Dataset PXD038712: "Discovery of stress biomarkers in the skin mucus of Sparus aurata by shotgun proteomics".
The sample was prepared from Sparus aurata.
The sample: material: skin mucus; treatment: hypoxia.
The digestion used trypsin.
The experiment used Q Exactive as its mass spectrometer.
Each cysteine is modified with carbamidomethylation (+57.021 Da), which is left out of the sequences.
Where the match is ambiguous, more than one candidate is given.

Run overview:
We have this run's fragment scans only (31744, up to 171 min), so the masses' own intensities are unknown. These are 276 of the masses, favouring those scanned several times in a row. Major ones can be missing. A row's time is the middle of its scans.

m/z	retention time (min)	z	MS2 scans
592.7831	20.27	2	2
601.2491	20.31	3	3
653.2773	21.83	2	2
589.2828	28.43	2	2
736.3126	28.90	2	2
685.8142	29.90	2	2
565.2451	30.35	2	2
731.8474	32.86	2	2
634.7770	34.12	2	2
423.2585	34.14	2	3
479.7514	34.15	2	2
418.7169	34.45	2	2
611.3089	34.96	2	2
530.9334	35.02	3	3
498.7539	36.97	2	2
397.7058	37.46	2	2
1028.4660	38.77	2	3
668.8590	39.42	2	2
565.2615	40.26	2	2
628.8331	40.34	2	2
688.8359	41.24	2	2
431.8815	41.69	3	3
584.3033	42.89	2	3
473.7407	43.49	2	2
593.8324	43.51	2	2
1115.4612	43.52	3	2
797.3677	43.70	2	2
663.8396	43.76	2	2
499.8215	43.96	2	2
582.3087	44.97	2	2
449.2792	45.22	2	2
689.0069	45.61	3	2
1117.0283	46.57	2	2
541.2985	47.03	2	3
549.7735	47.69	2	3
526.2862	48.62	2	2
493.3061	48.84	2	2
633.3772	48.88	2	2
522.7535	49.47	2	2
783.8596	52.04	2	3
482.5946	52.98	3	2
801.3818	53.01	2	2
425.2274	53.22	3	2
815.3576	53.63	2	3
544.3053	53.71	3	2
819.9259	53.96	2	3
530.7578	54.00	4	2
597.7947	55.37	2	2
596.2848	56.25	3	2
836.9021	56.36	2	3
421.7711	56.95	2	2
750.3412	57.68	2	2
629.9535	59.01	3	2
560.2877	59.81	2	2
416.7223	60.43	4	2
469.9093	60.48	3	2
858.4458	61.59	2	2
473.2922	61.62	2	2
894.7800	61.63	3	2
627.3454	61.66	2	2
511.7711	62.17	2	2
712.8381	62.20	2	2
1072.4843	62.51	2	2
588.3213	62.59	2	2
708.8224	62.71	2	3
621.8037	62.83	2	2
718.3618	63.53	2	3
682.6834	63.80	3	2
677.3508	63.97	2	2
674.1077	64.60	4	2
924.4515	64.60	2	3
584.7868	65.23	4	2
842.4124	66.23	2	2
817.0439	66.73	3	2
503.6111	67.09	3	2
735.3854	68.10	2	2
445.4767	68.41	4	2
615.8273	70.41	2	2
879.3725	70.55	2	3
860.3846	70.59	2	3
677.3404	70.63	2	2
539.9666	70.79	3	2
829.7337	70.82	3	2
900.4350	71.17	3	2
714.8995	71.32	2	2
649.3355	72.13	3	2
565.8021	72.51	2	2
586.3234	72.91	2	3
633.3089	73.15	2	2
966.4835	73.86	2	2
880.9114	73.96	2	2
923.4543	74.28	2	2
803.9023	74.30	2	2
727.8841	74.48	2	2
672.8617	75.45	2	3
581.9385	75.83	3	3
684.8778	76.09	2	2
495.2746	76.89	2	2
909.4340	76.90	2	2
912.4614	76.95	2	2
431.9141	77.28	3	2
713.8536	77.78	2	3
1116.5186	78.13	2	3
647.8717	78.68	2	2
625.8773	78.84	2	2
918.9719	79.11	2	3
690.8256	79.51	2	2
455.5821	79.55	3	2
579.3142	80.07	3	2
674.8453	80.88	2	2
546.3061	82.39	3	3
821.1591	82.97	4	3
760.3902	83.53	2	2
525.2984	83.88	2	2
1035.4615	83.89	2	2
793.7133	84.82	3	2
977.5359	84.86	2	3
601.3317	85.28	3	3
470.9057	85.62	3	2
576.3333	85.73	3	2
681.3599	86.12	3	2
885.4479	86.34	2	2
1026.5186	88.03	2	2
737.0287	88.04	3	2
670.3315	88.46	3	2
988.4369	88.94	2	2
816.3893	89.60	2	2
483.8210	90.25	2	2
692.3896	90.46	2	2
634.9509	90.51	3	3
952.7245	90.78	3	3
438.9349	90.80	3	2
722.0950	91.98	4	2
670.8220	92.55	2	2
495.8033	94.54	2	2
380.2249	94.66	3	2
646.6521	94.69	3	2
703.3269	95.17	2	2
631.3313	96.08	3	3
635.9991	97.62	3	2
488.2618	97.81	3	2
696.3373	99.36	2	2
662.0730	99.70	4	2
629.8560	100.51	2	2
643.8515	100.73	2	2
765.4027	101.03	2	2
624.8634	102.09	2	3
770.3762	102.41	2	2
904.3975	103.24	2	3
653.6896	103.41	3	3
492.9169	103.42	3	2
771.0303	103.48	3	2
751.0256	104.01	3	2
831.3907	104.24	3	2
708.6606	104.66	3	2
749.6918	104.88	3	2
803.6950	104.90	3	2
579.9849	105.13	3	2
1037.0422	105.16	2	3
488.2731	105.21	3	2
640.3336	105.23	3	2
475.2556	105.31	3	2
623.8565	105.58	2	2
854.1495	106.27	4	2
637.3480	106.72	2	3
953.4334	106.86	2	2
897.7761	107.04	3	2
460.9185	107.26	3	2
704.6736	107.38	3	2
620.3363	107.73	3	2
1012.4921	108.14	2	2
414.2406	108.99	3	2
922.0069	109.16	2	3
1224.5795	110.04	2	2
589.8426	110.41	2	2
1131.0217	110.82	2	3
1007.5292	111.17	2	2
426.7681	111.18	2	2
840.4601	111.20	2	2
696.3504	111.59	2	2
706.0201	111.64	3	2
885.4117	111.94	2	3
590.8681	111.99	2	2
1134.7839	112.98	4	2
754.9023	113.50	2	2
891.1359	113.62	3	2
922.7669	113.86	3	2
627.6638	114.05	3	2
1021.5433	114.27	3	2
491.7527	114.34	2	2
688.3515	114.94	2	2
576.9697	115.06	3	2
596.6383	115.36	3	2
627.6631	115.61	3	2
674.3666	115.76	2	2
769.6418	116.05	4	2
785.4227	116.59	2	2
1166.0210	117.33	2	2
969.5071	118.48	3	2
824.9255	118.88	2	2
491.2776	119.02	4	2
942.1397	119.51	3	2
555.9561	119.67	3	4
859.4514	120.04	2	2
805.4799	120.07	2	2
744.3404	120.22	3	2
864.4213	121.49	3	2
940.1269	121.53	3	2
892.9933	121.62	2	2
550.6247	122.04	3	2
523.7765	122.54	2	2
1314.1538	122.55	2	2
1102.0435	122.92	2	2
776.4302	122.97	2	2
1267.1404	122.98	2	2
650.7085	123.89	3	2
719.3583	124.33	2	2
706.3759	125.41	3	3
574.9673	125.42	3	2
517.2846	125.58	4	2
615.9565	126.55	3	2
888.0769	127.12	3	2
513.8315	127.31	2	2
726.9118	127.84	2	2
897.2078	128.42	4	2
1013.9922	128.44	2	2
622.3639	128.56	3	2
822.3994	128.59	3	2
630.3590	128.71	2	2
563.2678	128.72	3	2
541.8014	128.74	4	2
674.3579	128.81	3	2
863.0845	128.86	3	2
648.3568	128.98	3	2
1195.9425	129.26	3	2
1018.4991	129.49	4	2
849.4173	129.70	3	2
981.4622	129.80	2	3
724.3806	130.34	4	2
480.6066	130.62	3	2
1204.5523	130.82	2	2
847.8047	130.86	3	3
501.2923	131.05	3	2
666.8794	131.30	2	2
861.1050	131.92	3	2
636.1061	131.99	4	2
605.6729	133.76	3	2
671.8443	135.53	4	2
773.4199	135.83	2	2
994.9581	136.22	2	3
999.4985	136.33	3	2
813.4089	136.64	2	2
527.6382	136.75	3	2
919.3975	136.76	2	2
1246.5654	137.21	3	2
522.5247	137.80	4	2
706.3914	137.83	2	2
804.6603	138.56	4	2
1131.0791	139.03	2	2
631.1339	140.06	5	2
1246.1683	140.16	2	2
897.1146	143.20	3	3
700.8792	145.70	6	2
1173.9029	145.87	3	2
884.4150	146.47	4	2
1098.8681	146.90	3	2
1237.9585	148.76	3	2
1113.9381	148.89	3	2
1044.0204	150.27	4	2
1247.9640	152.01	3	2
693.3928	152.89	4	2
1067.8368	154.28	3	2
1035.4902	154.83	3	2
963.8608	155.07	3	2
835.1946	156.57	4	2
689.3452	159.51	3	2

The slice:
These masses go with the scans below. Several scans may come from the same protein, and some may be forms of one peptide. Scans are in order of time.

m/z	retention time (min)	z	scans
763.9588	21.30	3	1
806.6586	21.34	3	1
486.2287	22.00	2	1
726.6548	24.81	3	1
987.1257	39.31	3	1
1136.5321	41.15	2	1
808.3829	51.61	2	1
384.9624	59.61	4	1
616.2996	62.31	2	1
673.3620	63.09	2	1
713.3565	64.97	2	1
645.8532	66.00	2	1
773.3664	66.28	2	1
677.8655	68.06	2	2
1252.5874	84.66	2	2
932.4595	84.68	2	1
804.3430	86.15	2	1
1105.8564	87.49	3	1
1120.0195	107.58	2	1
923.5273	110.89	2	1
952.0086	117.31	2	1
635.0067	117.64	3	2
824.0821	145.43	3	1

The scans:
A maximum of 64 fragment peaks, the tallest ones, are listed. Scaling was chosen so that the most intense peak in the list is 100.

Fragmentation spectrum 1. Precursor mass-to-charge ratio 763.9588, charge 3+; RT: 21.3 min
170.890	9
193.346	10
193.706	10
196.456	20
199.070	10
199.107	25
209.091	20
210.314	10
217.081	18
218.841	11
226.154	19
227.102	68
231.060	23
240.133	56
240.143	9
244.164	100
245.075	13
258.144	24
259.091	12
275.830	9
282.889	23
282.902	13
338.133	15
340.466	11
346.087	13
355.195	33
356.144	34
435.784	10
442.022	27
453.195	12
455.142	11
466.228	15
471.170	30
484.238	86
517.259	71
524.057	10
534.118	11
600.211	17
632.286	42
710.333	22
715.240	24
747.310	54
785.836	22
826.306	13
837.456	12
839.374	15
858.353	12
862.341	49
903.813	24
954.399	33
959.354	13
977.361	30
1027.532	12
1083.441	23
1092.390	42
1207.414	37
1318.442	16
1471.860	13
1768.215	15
Matched peaks: y2 +PK = 244.164, y5 +GSE = 517.259, y6 +D = 632.286, y7 +D = 747.310, y8 +D = 862.341, y9 +D = 977.361, y10 +D = 1092.390, y11 +D = 1207.414, y16++ = 903.813, b2 +KE = 258.144, b3 +P = 355.195, b4 +E = 484.238, b6 +PE = 710.333, b7 +E = 839.374, b8 +D = 954.399, b9 +E = 1083.441, y2-H2O = 226.154, y9-H2O = 959.354, y12-H2O = 1318.442, b2-H2O = 240.133, b4-H2O = 466.228, int(SE-H2O) = 199.070, int(EP-CO) = 199.107, int(EP-H2O) = 209.091, int(SE) = 217.081, int(EP) = 227.102, int(DD) = 231.060, int(ED) = 245.075, int(EE) = 259.091, int(EPE-H2O) = 338.133, int(DDD) = 346.087, int(EPE) = 356.144, int(EPEP) = 453.195, int(PEED) = 471.170, int(PEEDE) = 600.211, int(PEEDED) = 715.240
Top hit: KEPEPEEDEDDDDDDGSEPK, 99%
Source protein: Chromodomain helicase DNA binding protein 4a (CHD4, A0A671WNP1)

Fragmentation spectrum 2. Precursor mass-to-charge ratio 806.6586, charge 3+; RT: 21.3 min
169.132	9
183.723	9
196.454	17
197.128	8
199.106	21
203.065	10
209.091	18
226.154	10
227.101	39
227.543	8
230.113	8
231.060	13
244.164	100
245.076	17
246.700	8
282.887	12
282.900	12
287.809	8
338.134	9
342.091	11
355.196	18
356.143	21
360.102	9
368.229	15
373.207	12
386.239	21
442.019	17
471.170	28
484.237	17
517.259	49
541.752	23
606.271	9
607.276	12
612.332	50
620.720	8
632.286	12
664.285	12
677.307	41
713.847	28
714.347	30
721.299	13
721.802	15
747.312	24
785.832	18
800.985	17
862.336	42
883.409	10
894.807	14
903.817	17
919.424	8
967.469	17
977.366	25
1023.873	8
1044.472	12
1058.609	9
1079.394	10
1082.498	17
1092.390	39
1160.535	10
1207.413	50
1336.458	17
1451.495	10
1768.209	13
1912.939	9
Compared with scan 1, the neutral mass is about 128.10 Da heavier. Shared peaks include scan 1's y5, y6, y7, y8, y9, y10, y11 and y16++. Shifted by that mass: that scan's b2 to 386.239 (b3 here), b4 to 612.332 (b5 here), b7 to 967.469 (b8 here), b8 to 1082.498 (b9 here).
Matched peaks: y2 +PK = 244.164, y3 +E = 373.207, y5 +GS = 517.259, y6 +D = 632.286, y7 +D = 747.312, y8 +D = 862.336, y9 +D = 977.366, y10 +D = 1092.390, y11 +D = 1207.413, y12 +E = 1336.458, y13 +D = 1451.495, y16++ +PEE = 903.817, b3 +KKE = 386.239, b5 +PE = 612.332, b6++ +P = 355.196, b8 +EE = 967.469, b8++ = 484.237, b9 +D = 1082.498, b9++ = 541.752, b10++ +E = 606.271, b12++ +DD = 721.299, y2-H2O = 226.154, y16-H2O++ = 894.807, b3-H2O = 368.229, b19-NH3++ = 1079.394, precursor-NH3+++ = 800.985, int(EP-CO) = 199.106, int(DD-CO) = 203.065, int(EP-H2O) = 209.091, int(EP) = 227.101, int(DD) = 231.060, int(ED) = 245.076, int(EPE-H2O) = 338.134, int(DED-H2O) = 342.091, int(EPE) = 356.143, int(DED) = 360.102, int(PEED) = 471.170, b12++ 13C = 721.802
Top hit: KKEPEPEEDEDDDDDDGSEPK, 99%
Source protein: Chromodomain helicase DNA binding protein 4a (CHD4, A0A671WNP1)

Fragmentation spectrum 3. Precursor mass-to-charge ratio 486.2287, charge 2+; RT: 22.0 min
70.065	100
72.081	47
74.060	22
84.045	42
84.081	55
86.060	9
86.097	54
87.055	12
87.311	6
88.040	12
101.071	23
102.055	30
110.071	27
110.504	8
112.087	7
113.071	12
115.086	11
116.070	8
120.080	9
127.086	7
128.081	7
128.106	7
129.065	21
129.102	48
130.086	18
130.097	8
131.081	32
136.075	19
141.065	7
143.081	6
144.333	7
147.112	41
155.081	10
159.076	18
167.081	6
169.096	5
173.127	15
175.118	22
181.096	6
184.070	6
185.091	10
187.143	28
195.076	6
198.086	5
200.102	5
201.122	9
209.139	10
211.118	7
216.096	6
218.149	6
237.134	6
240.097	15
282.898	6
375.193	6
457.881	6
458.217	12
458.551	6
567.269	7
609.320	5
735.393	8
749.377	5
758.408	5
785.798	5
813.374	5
Matched peaks: y1 +K = 147.112, y5 = 609.320, y7 +GM[+15.9949] = 813.374, b2 +GT = 159.076, b3 +G = 216.096, y1-H2O = 129.102, y1-NH3 = 130.086, y7-CH4SO = 749.377, b2-H2O = 141.065, b3-H2O = 198.086, a2 = 131.081, immonium V = 72.081, immonium T = 74.060, immonium E-H2O = 84.045, immonium K-NH3 = 84.081, immonium E = 102.055, immonium Y = 136.075
Top hit: GTGM[+15.9949]EYAVK, 99%
Source protein: Ribosomal protein S6 kinase (RPS6KA3, A0A671X2C1)

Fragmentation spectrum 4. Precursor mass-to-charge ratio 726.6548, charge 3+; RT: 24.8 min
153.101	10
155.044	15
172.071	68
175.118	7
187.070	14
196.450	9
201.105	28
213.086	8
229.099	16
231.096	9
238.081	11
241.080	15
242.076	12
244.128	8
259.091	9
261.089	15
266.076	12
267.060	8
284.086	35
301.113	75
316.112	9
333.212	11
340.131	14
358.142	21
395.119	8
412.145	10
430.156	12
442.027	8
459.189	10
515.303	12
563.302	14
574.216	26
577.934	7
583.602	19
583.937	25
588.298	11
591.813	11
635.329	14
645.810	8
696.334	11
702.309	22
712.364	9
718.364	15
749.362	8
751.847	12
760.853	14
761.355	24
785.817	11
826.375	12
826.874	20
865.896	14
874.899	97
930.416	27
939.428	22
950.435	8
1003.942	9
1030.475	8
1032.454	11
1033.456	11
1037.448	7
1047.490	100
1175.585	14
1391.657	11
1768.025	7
Matched peaks: y3 +SVK = 333.212, y5 +TE = 563.302, y7 +GE = 749.362, y9 +SN = 950.435, y10 +P = 1047.490, y11 +K = 1175.585, y11++ = 588.298, y12++ +D = 645.810, y13 +T = 1391.657, y13++ = 696.334, y14++ +E = 760.853, y15++ +M = 826.375, y16++ +P = 874.899, y17++ +E = 939.428, y18++ +E = 1003.942, y19++ +G = 1032.454, b2 +NG = 172.071, b3 +E = 301.113, b4 +E = 430.156, y14-H2O++ = 751.847, y16-H2O++ = 865.896, y17-H2O++ = 930.416, b2-NH3 = 155.044, b3-NH3 = 284.086, b4-H2O = 412.145, int(GE) = 187.070, int(PM-CO) = 201.105, int(ET-H2O) = 213.086, int(PM) = 229.099, int(ET) = 231.096, int(EE-H2O) = 241.080, int(DK) = 244.128, int(EE) = 259.091, int(ME) = 261.089, int(GEE) = 316.112, int(EPM-H2O) = 340.131, int(EPM) = 358.142, int(PMET) = 459.189, int(PMETD) = 574.216, int(PMETDK) = 702.309, y14++ 13C = 761.355, y15++ 13C = 826.874
Top hit: NGEEPMETDKPSNGETESVK, 99%
Source protein: Chromodomain helicase DNA binding protein 4a (CHD4, A0A671WNP1)

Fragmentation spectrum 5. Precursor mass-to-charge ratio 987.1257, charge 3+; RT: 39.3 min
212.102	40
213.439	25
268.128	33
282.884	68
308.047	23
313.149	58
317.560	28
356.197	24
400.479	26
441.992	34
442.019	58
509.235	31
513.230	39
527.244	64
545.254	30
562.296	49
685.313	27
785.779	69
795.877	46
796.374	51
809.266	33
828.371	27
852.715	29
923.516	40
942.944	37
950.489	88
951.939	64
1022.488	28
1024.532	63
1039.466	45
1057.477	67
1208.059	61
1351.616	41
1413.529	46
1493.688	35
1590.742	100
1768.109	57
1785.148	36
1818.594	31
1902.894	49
Matched peaks: y9 = 1022.488, y12 +VDD = 1351.616, y14 +AA = 1493.688, y15 +P = 1590.742, y15++ = 795.877, y18 +PNT = 1902.894, y18++ = 951.939, y23++ = 1208.059, b6 = 545.254, b9 +PAD = 828.371, b11 +TQ = 1057.477, y18-H2O++ = 942.944, b3-H2O = 268.128, b6-H2O = 527.244, b11-H2O = 1039.466, int(PN) = 212.102, int(PNT) = 313.149, int(PADTQ) = 513.230, y15++ 13C = 796.374
Top hit: TPSTGTPADTQPNTPAAVDDSTKTEEAEK, 90%
Source protein: Chromodomain helicase DNA binding protein 4a (CHD4, A0A671WNP1)

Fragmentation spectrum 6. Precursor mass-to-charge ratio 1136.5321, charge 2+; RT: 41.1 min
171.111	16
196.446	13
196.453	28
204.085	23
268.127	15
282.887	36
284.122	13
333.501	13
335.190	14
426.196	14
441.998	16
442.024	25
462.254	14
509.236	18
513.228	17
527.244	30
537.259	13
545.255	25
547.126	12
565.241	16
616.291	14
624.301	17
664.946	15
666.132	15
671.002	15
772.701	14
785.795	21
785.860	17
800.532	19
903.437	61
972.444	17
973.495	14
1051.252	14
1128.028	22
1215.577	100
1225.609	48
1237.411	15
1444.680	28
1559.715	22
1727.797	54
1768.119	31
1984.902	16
Compared with scan 5, this peptide measures about 687.31 Da lighter. Shared peaks include scan 5's b6. Shifted by that mass: that scan's y9 to 335.190 (y3 here), y15 to 903.437 (y9 here), y18 to 1215.577 (y12 here).
Matched peaks: y3 +STK = 335.190, y5 +DD = 565.241, y9 = 903.437, y12 +PNT = 1215.577, y14 +TQ = 1444.680, y15 +D = 1559.715, y17 +PA = 1727.797, b6 = 545.255, b3-H2O = 268.127, b5-H2O = 426.196, b6-H2O = 527.244, b7-H2O = 624.301, a2 = 171.111, int(PAD) = 284.122, int(PADTQ) = 513.228
Top hit: TPSTGTPADTQPNTPAAVDDSTK, 90%
Source protein: Chromodomain helicase DNA binding protein 4a (CHD4, A0A671WNP1)

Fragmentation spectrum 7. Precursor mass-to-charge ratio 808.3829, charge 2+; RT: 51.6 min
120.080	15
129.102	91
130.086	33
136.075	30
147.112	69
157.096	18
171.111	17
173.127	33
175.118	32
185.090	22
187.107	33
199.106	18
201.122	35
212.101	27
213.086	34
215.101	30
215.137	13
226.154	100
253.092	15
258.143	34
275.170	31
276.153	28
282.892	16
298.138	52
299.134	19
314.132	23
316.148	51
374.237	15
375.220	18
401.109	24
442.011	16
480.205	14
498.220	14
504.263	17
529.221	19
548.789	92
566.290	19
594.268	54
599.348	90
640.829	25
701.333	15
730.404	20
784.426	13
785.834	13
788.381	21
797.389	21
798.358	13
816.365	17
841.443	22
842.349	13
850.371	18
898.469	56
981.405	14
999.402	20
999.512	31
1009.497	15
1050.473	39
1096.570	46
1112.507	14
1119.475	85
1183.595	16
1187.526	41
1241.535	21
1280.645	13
Matched peaks: y1 +K = 147.112, y2 +E = 276.153, y3 +V = 375.220, y4 +E = 504.263, y9 = 1050.473, y10 +H = 1187.526, y10++ = 594.268, y12++ +TI = 701.333, b2 +DV = 215.101, b3 +T = 316.148, b5 +IH = 566.290, b10 = 1112.507, b11 +E = 1241.535, y1-H2O = 129.102, y1-NH3 = 130.086, y2-H2O = 258.143, b3-H2O = 298.138, b9-H2O = 981.405, a2 = 187.107
Top hit: DVTIHDCGTIEVEK, 90%
Source protein: Peptidyl-prolyl cis-trans isomerase (PPIB, A0A671WUB1)

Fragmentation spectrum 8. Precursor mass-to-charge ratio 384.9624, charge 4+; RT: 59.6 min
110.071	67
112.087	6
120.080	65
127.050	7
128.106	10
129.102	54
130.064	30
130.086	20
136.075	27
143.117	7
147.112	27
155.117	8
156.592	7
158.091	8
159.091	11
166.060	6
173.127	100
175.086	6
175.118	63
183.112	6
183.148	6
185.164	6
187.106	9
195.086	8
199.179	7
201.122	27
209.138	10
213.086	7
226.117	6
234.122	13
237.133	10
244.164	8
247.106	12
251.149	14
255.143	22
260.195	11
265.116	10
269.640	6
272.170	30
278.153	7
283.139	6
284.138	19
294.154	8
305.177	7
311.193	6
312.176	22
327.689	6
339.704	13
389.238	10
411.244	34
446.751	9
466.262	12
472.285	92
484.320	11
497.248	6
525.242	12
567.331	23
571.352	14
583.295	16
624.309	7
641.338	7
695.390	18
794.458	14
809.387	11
Matched peaks: y1 +R = 175.118, y2 +H = 312.176, y2++ = 156.592, y3 +V = 411.244, y5 +GV = 567.331, y6 +Q = 695.390, y7 +V = 794.458, y8++ +H = 466.262, b2 +TV = 201.122, y1-NH3 = 158.091, b2-H2O = 183.112, a2 = 173.127, immonium H = 110.071, immonium R-NH3 = 112.087, immonium Y = 136.075
Top hit: TVEYLHVQGVVHR, 99%
Source protein: Ribosomal protein S6 kinase (RPS6KA3, A0A671X2C1)

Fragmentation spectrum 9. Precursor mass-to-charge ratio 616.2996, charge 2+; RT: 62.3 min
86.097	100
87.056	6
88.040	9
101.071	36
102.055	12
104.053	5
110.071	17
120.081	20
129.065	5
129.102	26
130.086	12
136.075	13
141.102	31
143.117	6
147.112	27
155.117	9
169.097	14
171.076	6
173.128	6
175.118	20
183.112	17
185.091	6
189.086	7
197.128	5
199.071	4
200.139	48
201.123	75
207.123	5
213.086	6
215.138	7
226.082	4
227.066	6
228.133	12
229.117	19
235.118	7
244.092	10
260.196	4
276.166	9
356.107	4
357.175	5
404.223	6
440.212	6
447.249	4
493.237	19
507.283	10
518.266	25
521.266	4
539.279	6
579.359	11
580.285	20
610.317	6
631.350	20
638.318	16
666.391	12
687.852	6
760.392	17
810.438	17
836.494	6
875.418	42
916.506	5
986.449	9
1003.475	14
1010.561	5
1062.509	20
Matched peaks: y1 +R = 175.118, y2 +T = 276.166, y3 +Q = 404.223, y4 +N = 518.266, y5 +L = 631.350, y6 +E = 760.392, y7 +D = 875.418, y8 +Q = 1003.475, b2 +DL = 229.117, b3 +Q = 357.175, y8-NH3 = 986.449, y8-H2O++ = 493.237, a1 = 88.040, a2 = 201.123, int(QD) = 244.092, immonium L/I = 86.097, immonium N = 87.056, immonium Q = 101.071, immonium E = 102.055
Top hit: DLQDELNQTR, 99%
Source protein: Golgin subfamily A member 5 (GOLGA5, A0A671XFX6)
Looks chimeric with: NLPPSGTVASSGISPHVVK (3+, m/z 616.34): y1 = 147.112, b2 = 228.133, y5 = 579.359, y6 = 666.391, y8 = 836.494, y10 = 1010.561

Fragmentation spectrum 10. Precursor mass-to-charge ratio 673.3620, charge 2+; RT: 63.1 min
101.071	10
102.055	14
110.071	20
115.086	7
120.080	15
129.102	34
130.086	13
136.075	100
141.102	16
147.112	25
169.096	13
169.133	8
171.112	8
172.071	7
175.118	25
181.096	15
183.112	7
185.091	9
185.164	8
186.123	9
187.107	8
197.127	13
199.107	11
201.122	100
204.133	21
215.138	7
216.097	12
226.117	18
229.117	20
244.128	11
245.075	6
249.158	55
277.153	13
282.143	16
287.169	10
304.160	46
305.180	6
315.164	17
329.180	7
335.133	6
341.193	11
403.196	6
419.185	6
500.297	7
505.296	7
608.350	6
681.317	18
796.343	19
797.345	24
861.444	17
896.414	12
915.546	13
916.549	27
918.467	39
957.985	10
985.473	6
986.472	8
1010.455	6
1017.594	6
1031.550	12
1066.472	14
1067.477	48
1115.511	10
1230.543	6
Matched peaks: y1 +K = 147.112, y3 +SA = 305.180, y5 +SL = 505.296, y8 +PCV = 861.444, y9 +G = 918.467, y10 +I = 1031.550, b2 +VS = 187.107, b3 +G = 244.128, b4 +A = 315.164, y1-H2O = 129.102, y1-NH3 = 130.086, y2-NH3 = 201.122, y3-H2O = 287.169, b2-H2O = 169.096, b3-H2O = 226.117, int(SGA) = 216.097, int(SGAI) = 329.180
Top hit: VSGAIGPCVSLSAK, 99%
Source protein: Protein transport protein SEC23 (sec23a, A0A671YHF0)

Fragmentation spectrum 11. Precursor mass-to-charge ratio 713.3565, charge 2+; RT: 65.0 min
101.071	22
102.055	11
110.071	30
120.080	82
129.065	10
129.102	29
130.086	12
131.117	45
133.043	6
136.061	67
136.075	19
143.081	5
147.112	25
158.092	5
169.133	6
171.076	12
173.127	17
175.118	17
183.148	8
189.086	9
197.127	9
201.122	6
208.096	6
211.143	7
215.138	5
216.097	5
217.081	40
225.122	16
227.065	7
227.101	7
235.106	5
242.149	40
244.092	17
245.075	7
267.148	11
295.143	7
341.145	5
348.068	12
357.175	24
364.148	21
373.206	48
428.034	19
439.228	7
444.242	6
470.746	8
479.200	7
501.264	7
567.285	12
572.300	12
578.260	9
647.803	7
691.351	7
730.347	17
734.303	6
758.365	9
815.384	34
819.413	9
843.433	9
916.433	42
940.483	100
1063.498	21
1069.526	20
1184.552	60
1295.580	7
Matched peaks: y1 +R = 175.118, y3 +TY = 439.228, y4 +Q = 567.285, y5 +Y = 730.347, y6 +L = 843.433, y7 +P = 940.483, y7++ = 470.746, y8 +E = 1069.526, y9 +D = 1184.552, b2 +LQ = 242.149, b3 +D = 357.175, y1-NH3 = 158.092, y10-NH3 = 1295.580, y10-H2O++ = 647.803, b2-NH3 = 225.122, immonium Q = 101.071, immonium E = 102.055, immonium Y = 136.075
Top hit: LQDEPLYQTYR, 99%
Source protein: Rho guanine nucleotide exchange factor 15b (arhgef15b, A0A671VR00)

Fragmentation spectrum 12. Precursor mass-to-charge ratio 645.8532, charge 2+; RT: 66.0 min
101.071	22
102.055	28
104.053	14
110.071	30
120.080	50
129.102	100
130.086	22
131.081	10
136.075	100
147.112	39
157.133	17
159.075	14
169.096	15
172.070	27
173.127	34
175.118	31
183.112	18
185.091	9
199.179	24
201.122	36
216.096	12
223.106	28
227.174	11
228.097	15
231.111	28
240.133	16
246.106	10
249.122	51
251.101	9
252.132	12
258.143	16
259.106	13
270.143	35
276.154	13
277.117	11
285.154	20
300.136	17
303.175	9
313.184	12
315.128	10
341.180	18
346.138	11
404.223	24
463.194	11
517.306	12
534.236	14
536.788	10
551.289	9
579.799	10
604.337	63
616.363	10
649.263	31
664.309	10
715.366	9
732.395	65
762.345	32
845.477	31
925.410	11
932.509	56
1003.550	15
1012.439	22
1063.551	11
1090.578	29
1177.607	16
Matched peaks: y1 +R = 175.118, y2 +Q = 303.175, y3 +T = 404.223, y4 +L = 517.306, y5 +S = 604.337, y6 +Q = 732.395, y7 +L = 845.477, y8 +S = 932.509, y9 +A = 1003.550, y10 +S = 1090.578, y11 +S = 1177.607, b2 +LS = 201.122, y6-NH3 = 715.366, y10-H2O++ = 536.788, b2-H2O = 183.112, b3-H2O = 270.143, b4-H2O = 341.180, a2 = 173.127, int(SSA-H2O) = 228.097, int(SSA) = 246.106, immonium Q = 101.071
Top hit: LSSASLQSLTQR, 99%
Source protein: Rho guanine nucleotide exchange factor 15b (arhgef15b, A0A671VR00)
Looks chimeric with: EFSYLDEEEK (2+, m/z 644.78): y1 = 147.112, y2 = 276.154, b2 = 277.117, y4 = 534.236, y5 = 649.263, y6 = 762.345, y7 = 925.410, y8 = 1012.439

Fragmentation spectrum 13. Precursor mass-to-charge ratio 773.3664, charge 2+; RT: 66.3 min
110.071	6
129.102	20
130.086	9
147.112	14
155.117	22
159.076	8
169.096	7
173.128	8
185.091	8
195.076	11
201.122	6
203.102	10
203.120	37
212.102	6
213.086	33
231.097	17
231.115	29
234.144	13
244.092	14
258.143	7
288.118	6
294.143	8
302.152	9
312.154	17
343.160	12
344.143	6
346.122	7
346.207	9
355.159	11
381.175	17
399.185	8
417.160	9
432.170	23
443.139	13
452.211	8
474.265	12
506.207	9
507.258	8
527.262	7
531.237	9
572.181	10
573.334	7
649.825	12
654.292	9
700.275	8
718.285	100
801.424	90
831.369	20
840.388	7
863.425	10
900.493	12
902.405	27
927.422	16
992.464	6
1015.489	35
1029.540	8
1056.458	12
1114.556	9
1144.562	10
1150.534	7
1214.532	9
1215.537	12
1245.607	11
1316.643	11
Matched peaks: y1 +K = 147.112, y4 +DDE = 506.207, y6 +PD = 718.285, y7 +I = 831.369, y8 +A = 902.405, y9 +I = 1015.489, y10 +V = 1114.556, b4 = 432.170, b5 +V = 531.237, y1-H2O = 129.102, y1-NH3 = 130.086, y2-H2O = 258.143, y6-H2O = 700.275, int(NEV) = 343.160, int(PDDD) = 443.139, int(PDDDE) = 572.181
Top hit: TSNEVIAIPDDDEK, 99%
Source protein: a variant or close relative of Chromodomain helicase DNA binding protein 4a (CHD4, A0A671WNP1)
Looks chimeric with: VMATDEVPMVQAQK (2+, m/z 773.88): b2 = 231.115, b3 = 302.152, y3 = 346.207, y4 = 474.265, y5 = 573.334, y7 = 801.424, y8 = 900.493, y9 = 1029.540, y10 = 1144.562, y11 = 1245.607, y12 = 1316.643

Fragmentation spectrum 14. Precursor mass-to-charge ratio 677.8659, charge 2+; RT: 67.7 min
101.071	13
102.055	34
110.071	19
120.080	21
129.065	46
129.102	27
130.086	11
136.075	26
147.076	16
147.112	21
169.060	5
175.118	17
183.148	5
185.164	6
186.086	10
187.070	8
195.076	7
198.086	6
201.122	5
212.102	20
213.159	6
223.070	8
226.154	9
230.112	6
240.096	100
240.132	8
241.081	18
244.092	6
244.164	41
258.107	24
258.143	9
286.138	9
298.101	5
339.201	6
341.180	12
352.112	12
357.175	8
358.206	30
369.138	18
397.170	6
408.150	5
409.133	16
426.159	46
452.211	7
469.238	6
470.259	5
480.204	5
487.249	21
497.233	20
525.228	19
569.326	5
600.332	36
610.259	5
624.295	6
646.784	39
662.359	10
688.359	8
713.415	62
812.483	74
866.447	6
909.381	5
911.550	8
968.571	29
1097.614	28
Matched peaks: y1 +K = 147.112, y2 +P = 244.164, y3 +N = 358.206, y4 +E = 487.249, y5 +L = 600.332, y6 +L = 713.415, y7 +V = 812.483, y8 +V = 911.550, y9 +G = 968.571, y10 +E = 1097.614, b2 +EQ = 258.107, y1-H2O = 129.102, y1-NH3 = 130.086, y2-H2O = 226.154, y3-NH3 = 341.180, y4-H2O = 469.238, b2-H2O = 240.096, b2-NH3 = 241.081, b3-H2O = 369.138, b4-H2O = 426.159, b5-H2O = 525.228, b6-H2O = 624.295, a1 = 102.055, a2 = 230.112, int(EG-H2O) = 169.060, int(VL-CO) = 185.164, int(EG) = 187.070, int(NP) = 212.102, int(VL) = 213.159, int(EN) = 244.092, int(EGV) = 286.138, int(LEN) = 357.175, int(LLEN) = 470.259, immonium Q = 101.071
Top hit: EQEGVVLLENPK, 99%
Source protein: Isoleucine--tRNA ligase, cytoplasmic (IARS1, A0A671U5C9)

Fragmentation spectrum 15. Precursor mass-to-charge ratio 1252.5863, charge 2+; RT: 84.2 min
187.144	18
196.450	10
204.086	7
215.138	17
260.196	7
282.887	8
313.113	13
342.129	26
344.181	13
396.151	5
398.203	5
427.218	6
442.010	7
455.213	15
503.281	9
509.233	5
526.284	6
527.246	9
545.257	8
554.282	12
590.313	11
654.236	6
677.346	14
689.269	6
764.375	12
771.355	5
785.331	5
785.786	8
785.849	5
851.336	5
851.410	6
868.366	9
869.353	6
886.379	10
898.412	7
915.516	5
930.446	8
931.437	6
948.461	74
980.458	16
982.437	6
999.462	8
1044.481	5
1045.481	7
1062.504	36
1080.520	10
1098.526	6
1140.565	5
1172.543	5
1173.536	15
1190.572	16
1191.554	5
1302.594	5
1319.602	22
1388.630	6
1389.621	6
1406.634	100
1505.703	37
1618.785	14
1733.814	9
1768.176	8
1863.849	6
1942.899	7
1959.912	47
Matched peaks: none made
Top hit: unidentified

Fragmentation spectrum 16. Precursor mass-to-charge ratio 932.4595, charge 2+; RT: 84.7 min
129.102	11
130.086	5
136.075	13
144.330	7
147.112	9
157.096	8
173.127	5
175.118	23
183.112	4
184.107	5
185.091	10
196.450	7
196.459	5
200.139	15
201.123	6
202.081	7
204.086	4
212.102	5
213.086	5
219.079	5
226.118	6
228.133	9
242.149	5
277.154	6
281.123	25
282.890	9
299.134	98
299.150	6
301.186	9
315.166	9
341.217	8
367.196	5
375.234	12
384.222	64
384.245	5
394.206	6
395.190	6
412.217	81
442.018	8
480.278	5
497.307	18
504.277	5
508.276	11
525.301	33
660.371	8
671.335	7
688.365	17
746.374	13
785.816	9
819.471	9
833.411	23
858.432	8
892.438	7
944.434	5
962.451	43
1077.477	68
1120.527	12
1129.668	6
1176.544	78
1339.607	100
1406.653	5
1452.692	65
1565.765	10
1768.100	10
Matched peaks: y1 +R = 175.118, y3 +SI = 375.234, y4 +E = 504.277, y7 +GNA = 746.374, y8 +S = 833.411, y9 +E = 962.451, y10 +D = 1077.477, y11 +V = 1176.544, y12 +Y = 1339.607, y13 +L = 1452.692, y14 +I = 1565.765, b2 +PS = 185.091, b3 +N = 299.134, b4 +I = 412.217, b5 +L = 525.301, b6 +Y = 688.365, y9-H2O = 944.434, b3-H2O = 281.123, b4-H2O = 394.206, b4-NH3 = 395.190, b5-NH3 = 508.276, b6-NH3 = 671.335, a2 = 157.096, a4 = 384.222, a5 = 497.307, a6 = 660.371, int(SI-CO) = 173.127, int(SI-H2O) = 183.112, int(NI-CO) = 200.139, int(SI) = 201.123, int(SN) = 202.081, int(NI) = 228.133, int(LY) = 277.154, int(SNI) = 315.166, int(NIL) = 341.217, immonium Y = 136.075
Top hit: PSNILYVDESGNAESIR, 99%
Source protein: Ribosomal protein S6 kinase (RPS6KA3, A0A671X2C1)

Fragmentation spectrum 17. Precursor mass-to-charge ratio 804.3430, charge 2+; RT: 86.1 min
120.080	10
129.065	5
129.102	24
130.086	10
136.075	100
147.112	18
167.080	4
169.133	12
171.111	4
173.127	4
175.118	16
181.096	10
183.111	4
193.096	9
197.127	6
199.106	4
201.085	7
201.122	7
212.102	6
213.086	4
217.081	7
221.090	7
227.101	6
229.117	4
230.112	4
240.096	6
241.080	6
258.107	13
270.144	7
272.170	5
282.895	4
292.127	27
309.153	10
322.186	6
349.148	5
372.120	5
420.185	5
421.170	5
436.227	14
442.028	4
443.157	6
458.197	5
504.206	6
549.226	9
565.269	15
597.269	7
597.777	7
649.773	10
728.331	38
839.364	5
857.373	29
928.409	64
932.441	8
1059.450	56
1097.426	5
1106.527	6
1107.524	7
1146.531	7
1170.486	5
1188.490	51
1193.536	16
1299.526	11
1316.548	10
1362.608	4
Matched peaks: y1 +R = 175.118, y2 +F = 322.186, y3 +N = 436.227, y4 +E = 565.269, y5 +Y = 728.331, y6 +E = 857.373, y7 +A = 928.409, y8 +M = 1059.450, y9 +E = 1188.490, y10 +Q = 1316.548, b2 +AG = 129.065, b3 +Y = 292.127, b4 +Q = 420.185, b5 +E = 549.226, y6-H2O = 839.364, y9-H2O = 1170.486, y10-NH3 = 1299.526, y10-H2O++ = 649.773, int(GY-CO) = 193.096, int(AE) = 201.085, int(GY) = 221.090, int(QE-CO) = 230.112, int(QE-H2O) = 240.096, int(QE) = 258.107, int(GYQ) = 349.148, int(YQE) = 421.170, immonium F = 120.080, immonium Y = 136.075
Top hit: AGYQEMAEYENFR, 99%
Source protein: Protein transport protein SEC23 (sec23a, A0A671YHF0)

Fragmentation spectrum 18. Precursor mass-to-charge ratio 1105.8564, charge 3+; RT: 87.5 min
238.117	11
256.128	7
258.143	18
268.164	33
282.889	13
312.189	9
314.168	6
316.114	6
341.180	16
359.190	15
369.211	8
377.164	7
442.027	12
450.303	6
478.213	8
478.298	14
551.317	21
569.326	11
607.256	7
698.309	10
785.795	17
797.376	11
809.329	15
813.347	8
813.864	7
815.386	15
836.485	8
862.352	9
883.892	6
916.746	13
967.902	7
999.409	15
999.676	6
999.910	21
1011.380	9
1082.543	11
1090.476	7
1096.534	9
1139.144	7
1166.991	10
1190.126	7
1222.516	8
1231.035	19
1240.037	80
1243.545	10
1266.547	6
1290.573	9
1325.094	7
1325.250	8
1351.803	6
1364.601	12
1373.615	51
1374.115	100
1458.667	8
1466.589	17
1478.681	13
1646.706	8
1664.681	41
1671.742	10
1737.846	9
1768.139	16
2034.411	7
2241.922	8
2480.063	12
Matched peaks: none made
Top hit: no peptide assigned

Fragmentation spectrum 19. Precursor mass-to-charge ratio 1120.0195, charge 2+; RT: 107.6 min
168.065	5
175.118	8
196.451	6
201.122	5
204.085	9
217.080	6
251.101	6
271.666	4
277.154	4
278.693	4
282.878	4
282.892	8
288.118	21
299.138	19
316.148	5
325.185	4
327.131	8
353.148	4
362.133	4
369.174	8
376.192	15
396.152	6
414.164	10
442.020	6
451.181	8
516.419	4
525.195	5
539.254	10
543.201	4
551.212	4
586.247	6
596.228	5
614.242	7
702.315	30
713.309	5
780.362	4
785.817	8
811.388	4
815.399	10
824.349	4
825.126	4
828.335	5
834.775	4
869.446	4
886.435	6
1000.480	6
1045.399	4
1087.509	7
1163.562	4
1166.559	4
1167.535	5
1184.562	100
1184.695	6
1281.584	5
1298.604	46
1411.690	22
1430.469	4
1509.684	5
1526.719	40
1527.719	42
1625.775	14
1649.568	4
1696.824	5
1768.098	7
Matched peaks: y1 +R = 175.118, y3 +SN = 376.192, y4 +Y = 539.254, y5 +Y = 702.315, y6 +I = 815.399, y7 +A = 886.435, y8 +N = 1000.480, y9 +S = 1087.509, y10 +P = 1184.562, y11 +N = 1298.604, y12 +L = 1411.690, y13 +D = 1526.719, y14 +V = 1625.775, y15 +A = 1696.824, b2 +YY = 327.131, b3 +S = 414.164, b4 +E = 543.201, b5 +A = 614.242, b6 +V = 713.309, b7 +D = 828.335, y10-H2O = 1166.559, y10-NH3 = 1167.535, y11-NH3 = 1281.584, y13-NH3 = 1509.684, b3-H2O = 396.152, b4-H2O = 525.195, b5-H2O = 596.228, a2 = 299.138, a5 = 586.247, int(SE) = 217.080, int(YS) = 251.101, int(IY) = 277.154, int(SEA) = 288.118, int(LNP) = 325.185, int(YSEA) = 451.181, y13 13C = 1527.719
Top hit: YYSEAVDLNPSNAIYYSNR, 99%
Source protein: Serine/threonine-protein phosphatase (PPP5C, A0A671WSR5)

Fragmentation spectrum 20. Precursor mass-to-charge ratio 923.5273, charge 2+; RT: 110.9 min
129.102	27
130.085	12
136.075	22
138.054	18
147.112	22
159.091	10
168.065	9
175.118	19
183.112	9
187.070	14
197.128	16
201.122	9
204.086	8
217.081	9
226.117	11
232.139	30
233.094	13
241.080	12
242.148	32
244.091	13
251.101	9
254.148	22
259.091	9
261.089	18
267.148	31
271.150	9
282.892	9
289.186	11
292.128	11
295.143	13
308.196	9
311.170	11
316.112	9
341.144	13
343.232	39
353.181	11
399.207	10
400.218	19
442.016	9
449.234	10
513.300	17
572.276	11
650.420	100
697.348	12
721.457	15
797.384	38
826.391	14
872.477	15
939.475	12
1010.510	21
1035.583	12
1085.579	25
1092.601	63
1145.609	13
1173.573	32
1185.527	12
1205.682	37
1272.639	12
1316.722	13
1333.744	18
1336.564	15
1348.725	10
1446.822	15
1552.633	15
Matched peaks: y1 +K = 147.112, y3 +PV = 343.232, y6 +PPL = 650.420, y7 +A = 721.457, y10 +GEQ = 1035.583, y11 +G = 1092.601, y12 +L = 1205.682, y13 +Q = 1333.744, y14 +L = 1446.822, b4 = 400.218, b5 +L = 513.300, y1-H2O = 129.102, y1-NH3 = 130.085, y13-NH3 = 1316.722, b3-H2O = 254.148, int(GGE) = 244.091, int(PPL) = 308.196
Top hit: ASLQLQLGGEQAPPLPVK, 99%
Source protein: Rho guanine nucleotide exchange factor 15b (arhgef15b, A0A671VR00)

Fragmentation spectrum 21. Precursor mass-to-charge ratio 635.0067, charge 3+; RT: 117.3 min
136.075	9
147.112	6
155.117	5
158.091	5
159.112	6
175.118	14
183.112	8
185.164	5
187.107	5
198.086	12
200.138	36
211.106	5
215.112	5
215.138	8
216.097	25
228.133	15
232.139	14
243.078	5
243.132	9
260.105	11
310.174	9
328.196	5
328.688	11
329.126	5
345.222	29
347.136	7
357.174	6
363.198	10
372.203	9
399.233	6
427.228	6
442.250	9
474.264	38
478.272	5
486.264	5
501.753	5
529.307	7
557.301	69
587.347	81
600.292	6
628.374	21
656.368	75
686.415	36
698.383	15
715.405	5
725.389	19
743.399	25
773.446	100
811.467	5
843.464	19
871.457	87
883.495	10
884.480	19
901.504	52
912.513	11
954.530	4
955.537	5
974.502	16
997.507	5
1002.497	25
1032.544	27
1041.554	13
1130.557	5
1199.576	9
Matched peaks: y1 +R = 175.118, y2 +G = 232.139, y3 +L = 345.222, y4 +E = 474.264, y5 +I = 587.347, y6 +V = 686.415, y7 +S = 773.446, y8 +Q = 901.504, y9 +M = 1032.544, b3 +RIE = 399.233, b4 +S = 486.264, b5 +A = 557.301, b6 +V = 656.368, b6++ = 328.688, b7 +S = 743.399, b7++ = 372.203, b8 +Q = 871.457, b9 +M = 1002.497, b9++ = 501.753, b10 +Q = 1130.557, y1-NH3 = 158.091, y2-NH3 = 215.112, y3-NH3 = 328.196, y8-H2O = 883.495, y8-NH3 = 884.480, y8-H2O++ = 442.250, b7-H2O = 725.389, b7-H2O++ = 363.198, b8-H2O++ = 427.228, b11-H2O = 1199.576, b11-H2O++ = 600.292, a5 = 529.307, a6 = 628.374, a7 = 715.405, a8 = 843.464, a9 = 974.502, int(VS-CO) = 159.112, int(VS) = 187.107, int(SQ-H2O) = 198.086, int(IE-CO) = 215.138, int(SQ) = 216.097, int(IE) = 243.132, int(QM) = 260.105, int(SQM-H2O) = 329.126, int(SQM) = 347.136
Top hit: RIESAVSQMQSVIELGR, 99%
Source protein: Isoleucine--tRNA ligase, cytoplasmic (IARS1, A0A671U5C9)
Looks chimeric with: NLETIGFAIYK (2+, m/z 634.85): y1 = 147.112, b2 = 228.133, y2 = 310.174, b3 = 357.174, y6 = 698.383, y7 = 811.467, y8 = 912.513, y9 = 1041.554

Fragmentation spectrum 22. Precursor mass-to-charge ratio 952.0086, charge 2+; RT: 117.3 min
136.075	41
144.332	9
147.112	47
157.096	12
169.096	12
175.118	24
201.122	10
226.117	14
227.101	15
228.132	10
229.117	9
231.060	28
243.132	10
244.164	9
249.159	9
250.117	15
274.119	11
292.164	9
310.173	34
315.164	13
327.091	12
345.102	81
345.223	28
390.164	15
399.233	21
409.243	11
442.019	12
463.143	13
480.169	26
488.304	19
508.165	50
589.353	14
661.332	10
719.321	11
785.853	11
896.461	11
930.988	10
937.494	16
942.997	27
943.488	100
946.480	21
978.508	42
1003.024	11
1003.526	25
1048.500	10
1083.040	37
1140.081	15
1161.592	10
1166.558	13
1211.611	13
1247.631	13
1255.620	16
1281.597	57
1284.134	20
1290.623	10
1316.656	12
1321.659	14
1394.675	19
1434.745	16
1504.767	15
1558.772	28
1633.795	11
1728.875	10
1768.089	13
Same neutral mass as scan 21, in a different charge state and at about the same time. Shared peaks include scan 21's b3, y1 and y3.
Matched peaks: y1 +R = 175.118, y3 +LG = 345.223, y11 = 1247.631, y14 +SAV = 1504.767, y15 +E = 1633.795, b3 +RIE = 399.233, b12 = 1316.656, b14 +IE = 1558.772, b16 +LG = 1728.875, precursor-H2O++ = 942.997, precursor-NH3++ = 943.488, int(VSQ) = 315.164
Top hit: RIESAVSQMQSVIELGR, 90%
Source protein: Isoleucine--tRNA ligase, cytoplasmic (IARS1, A0A671U5C9)

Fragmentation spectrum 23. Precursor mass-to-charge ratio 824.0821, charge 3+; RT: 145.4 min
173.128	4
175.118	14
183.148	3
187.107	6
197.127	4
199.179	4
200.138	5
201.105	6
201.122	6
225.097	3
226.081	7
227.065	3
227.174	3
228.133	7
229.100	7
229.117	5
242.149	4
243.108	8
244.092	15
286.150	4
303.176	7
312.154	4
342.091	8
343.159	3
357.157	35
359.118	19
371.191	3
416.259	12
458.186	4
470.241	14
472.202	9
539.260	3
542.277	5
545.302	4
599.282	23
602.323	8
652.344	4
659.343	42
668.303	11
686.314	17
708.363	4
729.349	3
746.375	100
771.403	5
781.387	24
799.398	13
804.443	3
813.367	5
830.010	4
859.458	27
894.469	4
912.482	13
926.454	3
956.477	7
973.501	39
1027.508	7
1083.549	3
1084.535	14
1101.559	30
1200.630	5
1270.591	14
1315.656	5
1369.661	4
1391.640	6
Matched peaks: y1 +R = 175.118, y2 +Q = 303.176, y3 +L = 416.259, y4 +E = 545.302, y5 +G = 602.323, y6 +G = 659.343, y7 +S = 746.375, y8 +L = 859.458, y9 +N = 973.501, y10 +Q = 1101.559, y11 +V = 1200.630, y12 +D = 1315.656, b2 +PM = 229.100, b3 +Q = 357.157, b4 +I = 470.241, b5 +E = 599.282, b6 +S = 686.314, b7 +I = 799.398, b8 +I = 912.482, b9 +D = 1027.508, b11 +QD = 1270.591, b12 +V = 1369.661, y2-NH3 = 286.150, y7-NH3 = 729.349, y9-NH3 = 956.477, y10-H2O = 1083.549, y10-NH3 = 1084.535, y10-H2O++ = 542.277, b6-H2O = 668.303, b7-H2O = 781.387, b8-H2O = 894.469, a2 = 201.105, a7 = 771.403, int(SI-CO) = 173.128, int(II-CO) = 199.179, int(VQ-CO) = 200.138, int(SI) = 201.122, int(II) = 227.174, int(VQ) = 228.133, int(ID) = 229.117, int(QI) = 242.149, int(QN) = 243.108, int(DQ) = 244.092, int(QDV) = 343.159, int(DQD) = 359.118, int(QIE) = 371.191, int(DQDV) = 458.186, int(IDQD) = 472.202
Top hit: PMQIESIIDQDVQNLSGGELQR, 99%
Source protein: ATP-binding cassette sub-family E member 1 (ABCE1, A0A671TQV9)

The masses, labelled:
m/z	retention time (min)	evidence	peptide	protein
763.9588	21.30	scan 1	KEPEPEEDEDDDDDDGSEPK	CHD4
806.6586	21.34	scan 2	KKEPEPEEDEDDDDDDGSEPK	CHD4
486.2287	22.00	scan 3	GTGM[+15.9949]EYAVK	RPS6KA3
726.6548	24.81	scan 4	NGEEPMETDKPSNGETESVK	CHD4
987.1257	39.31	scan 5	TPSTGTPADTQPNTPAAVDDSTKTEEAEK	CHD4
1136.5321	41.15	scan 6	TPSTGTPADTQPNTPAAVDDSTK	CHD4
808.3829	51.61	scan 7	DVTIHDCGTIEVEK	PPIB
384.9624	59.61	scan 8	TVEYLHVQGVVHR	RPS6KA3
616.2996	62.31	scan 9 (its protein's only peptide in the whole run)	DLQDELNQTR	GOLGA5 (rests on one peptide)
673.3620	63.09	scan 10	VSGAIGPCVSLSAK	sec23a
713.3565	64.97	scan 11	LQDEPLYQTYR	arhgef15b
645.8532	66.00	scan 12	LSSASLQSLTQR	arhgef15b
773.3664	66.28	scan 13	TSNEVIAIPDDDEK	a variant or close relative of CHD4
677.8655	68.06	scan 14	EQEGVVLLENPK	IARS1
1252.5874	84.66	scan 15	unknown	-
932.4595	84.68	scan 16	PSNILYVDESGNAESIR	RPS6KA3
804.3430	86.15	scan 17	AGYQEMAEYENFR	sec23a
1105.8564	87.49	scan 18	unknown	-
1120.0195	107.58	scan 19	YYSEAVDLNPSNAIYYSNR	PPP5C
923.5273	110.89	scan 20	ASLQLQLGGEQAPPLPVK	arhgef15b
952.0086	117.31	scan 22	RIESAVSQMQSVIELGR	IARS1
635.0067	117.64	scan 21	RIESAVSQMQSVIELGR	IARS1
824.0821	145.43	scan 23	PMQIESIIDQDVQNLSGGELQR	ABCE1

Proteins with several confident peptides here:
- Scans 1, 2, 4, 5, 6 and 13: 6 peptides of Chromodomain helicase DNA binding protein 4a (CHD4, A0A671WNP1) or of its close relatives.
- Scans 3, 8 and 16: 3 peptides of Ribosomal protein S6 kinase (RPS6KA3, A0A671X2C1). These scans cover residues 442-450, 525-537 and 541-557 of its 739 residues.
- Scans 10 and 17: 2 peptides of Protein transport protein SEC23 (sec23a, A0A671YHF0). These scans cover residues 415-428 and 669-681 of its 764 residues.
- Scans 11, 12 and 20: 3 peptides of Rho guanine nucleotide exchange factor 15b (arhgef15b, A0A671VR00). These scans cover residues 100-117, 454-465 and 505-515 of its 1027 residues.
- Scans 14, 21 and 22: 2 peptides of Isoleucine--tRNA ligase, cytoplasmic (IARS1, A0A671U5C9). These scans cover residues 843-859 and 1124-1135 of its 1294 residues.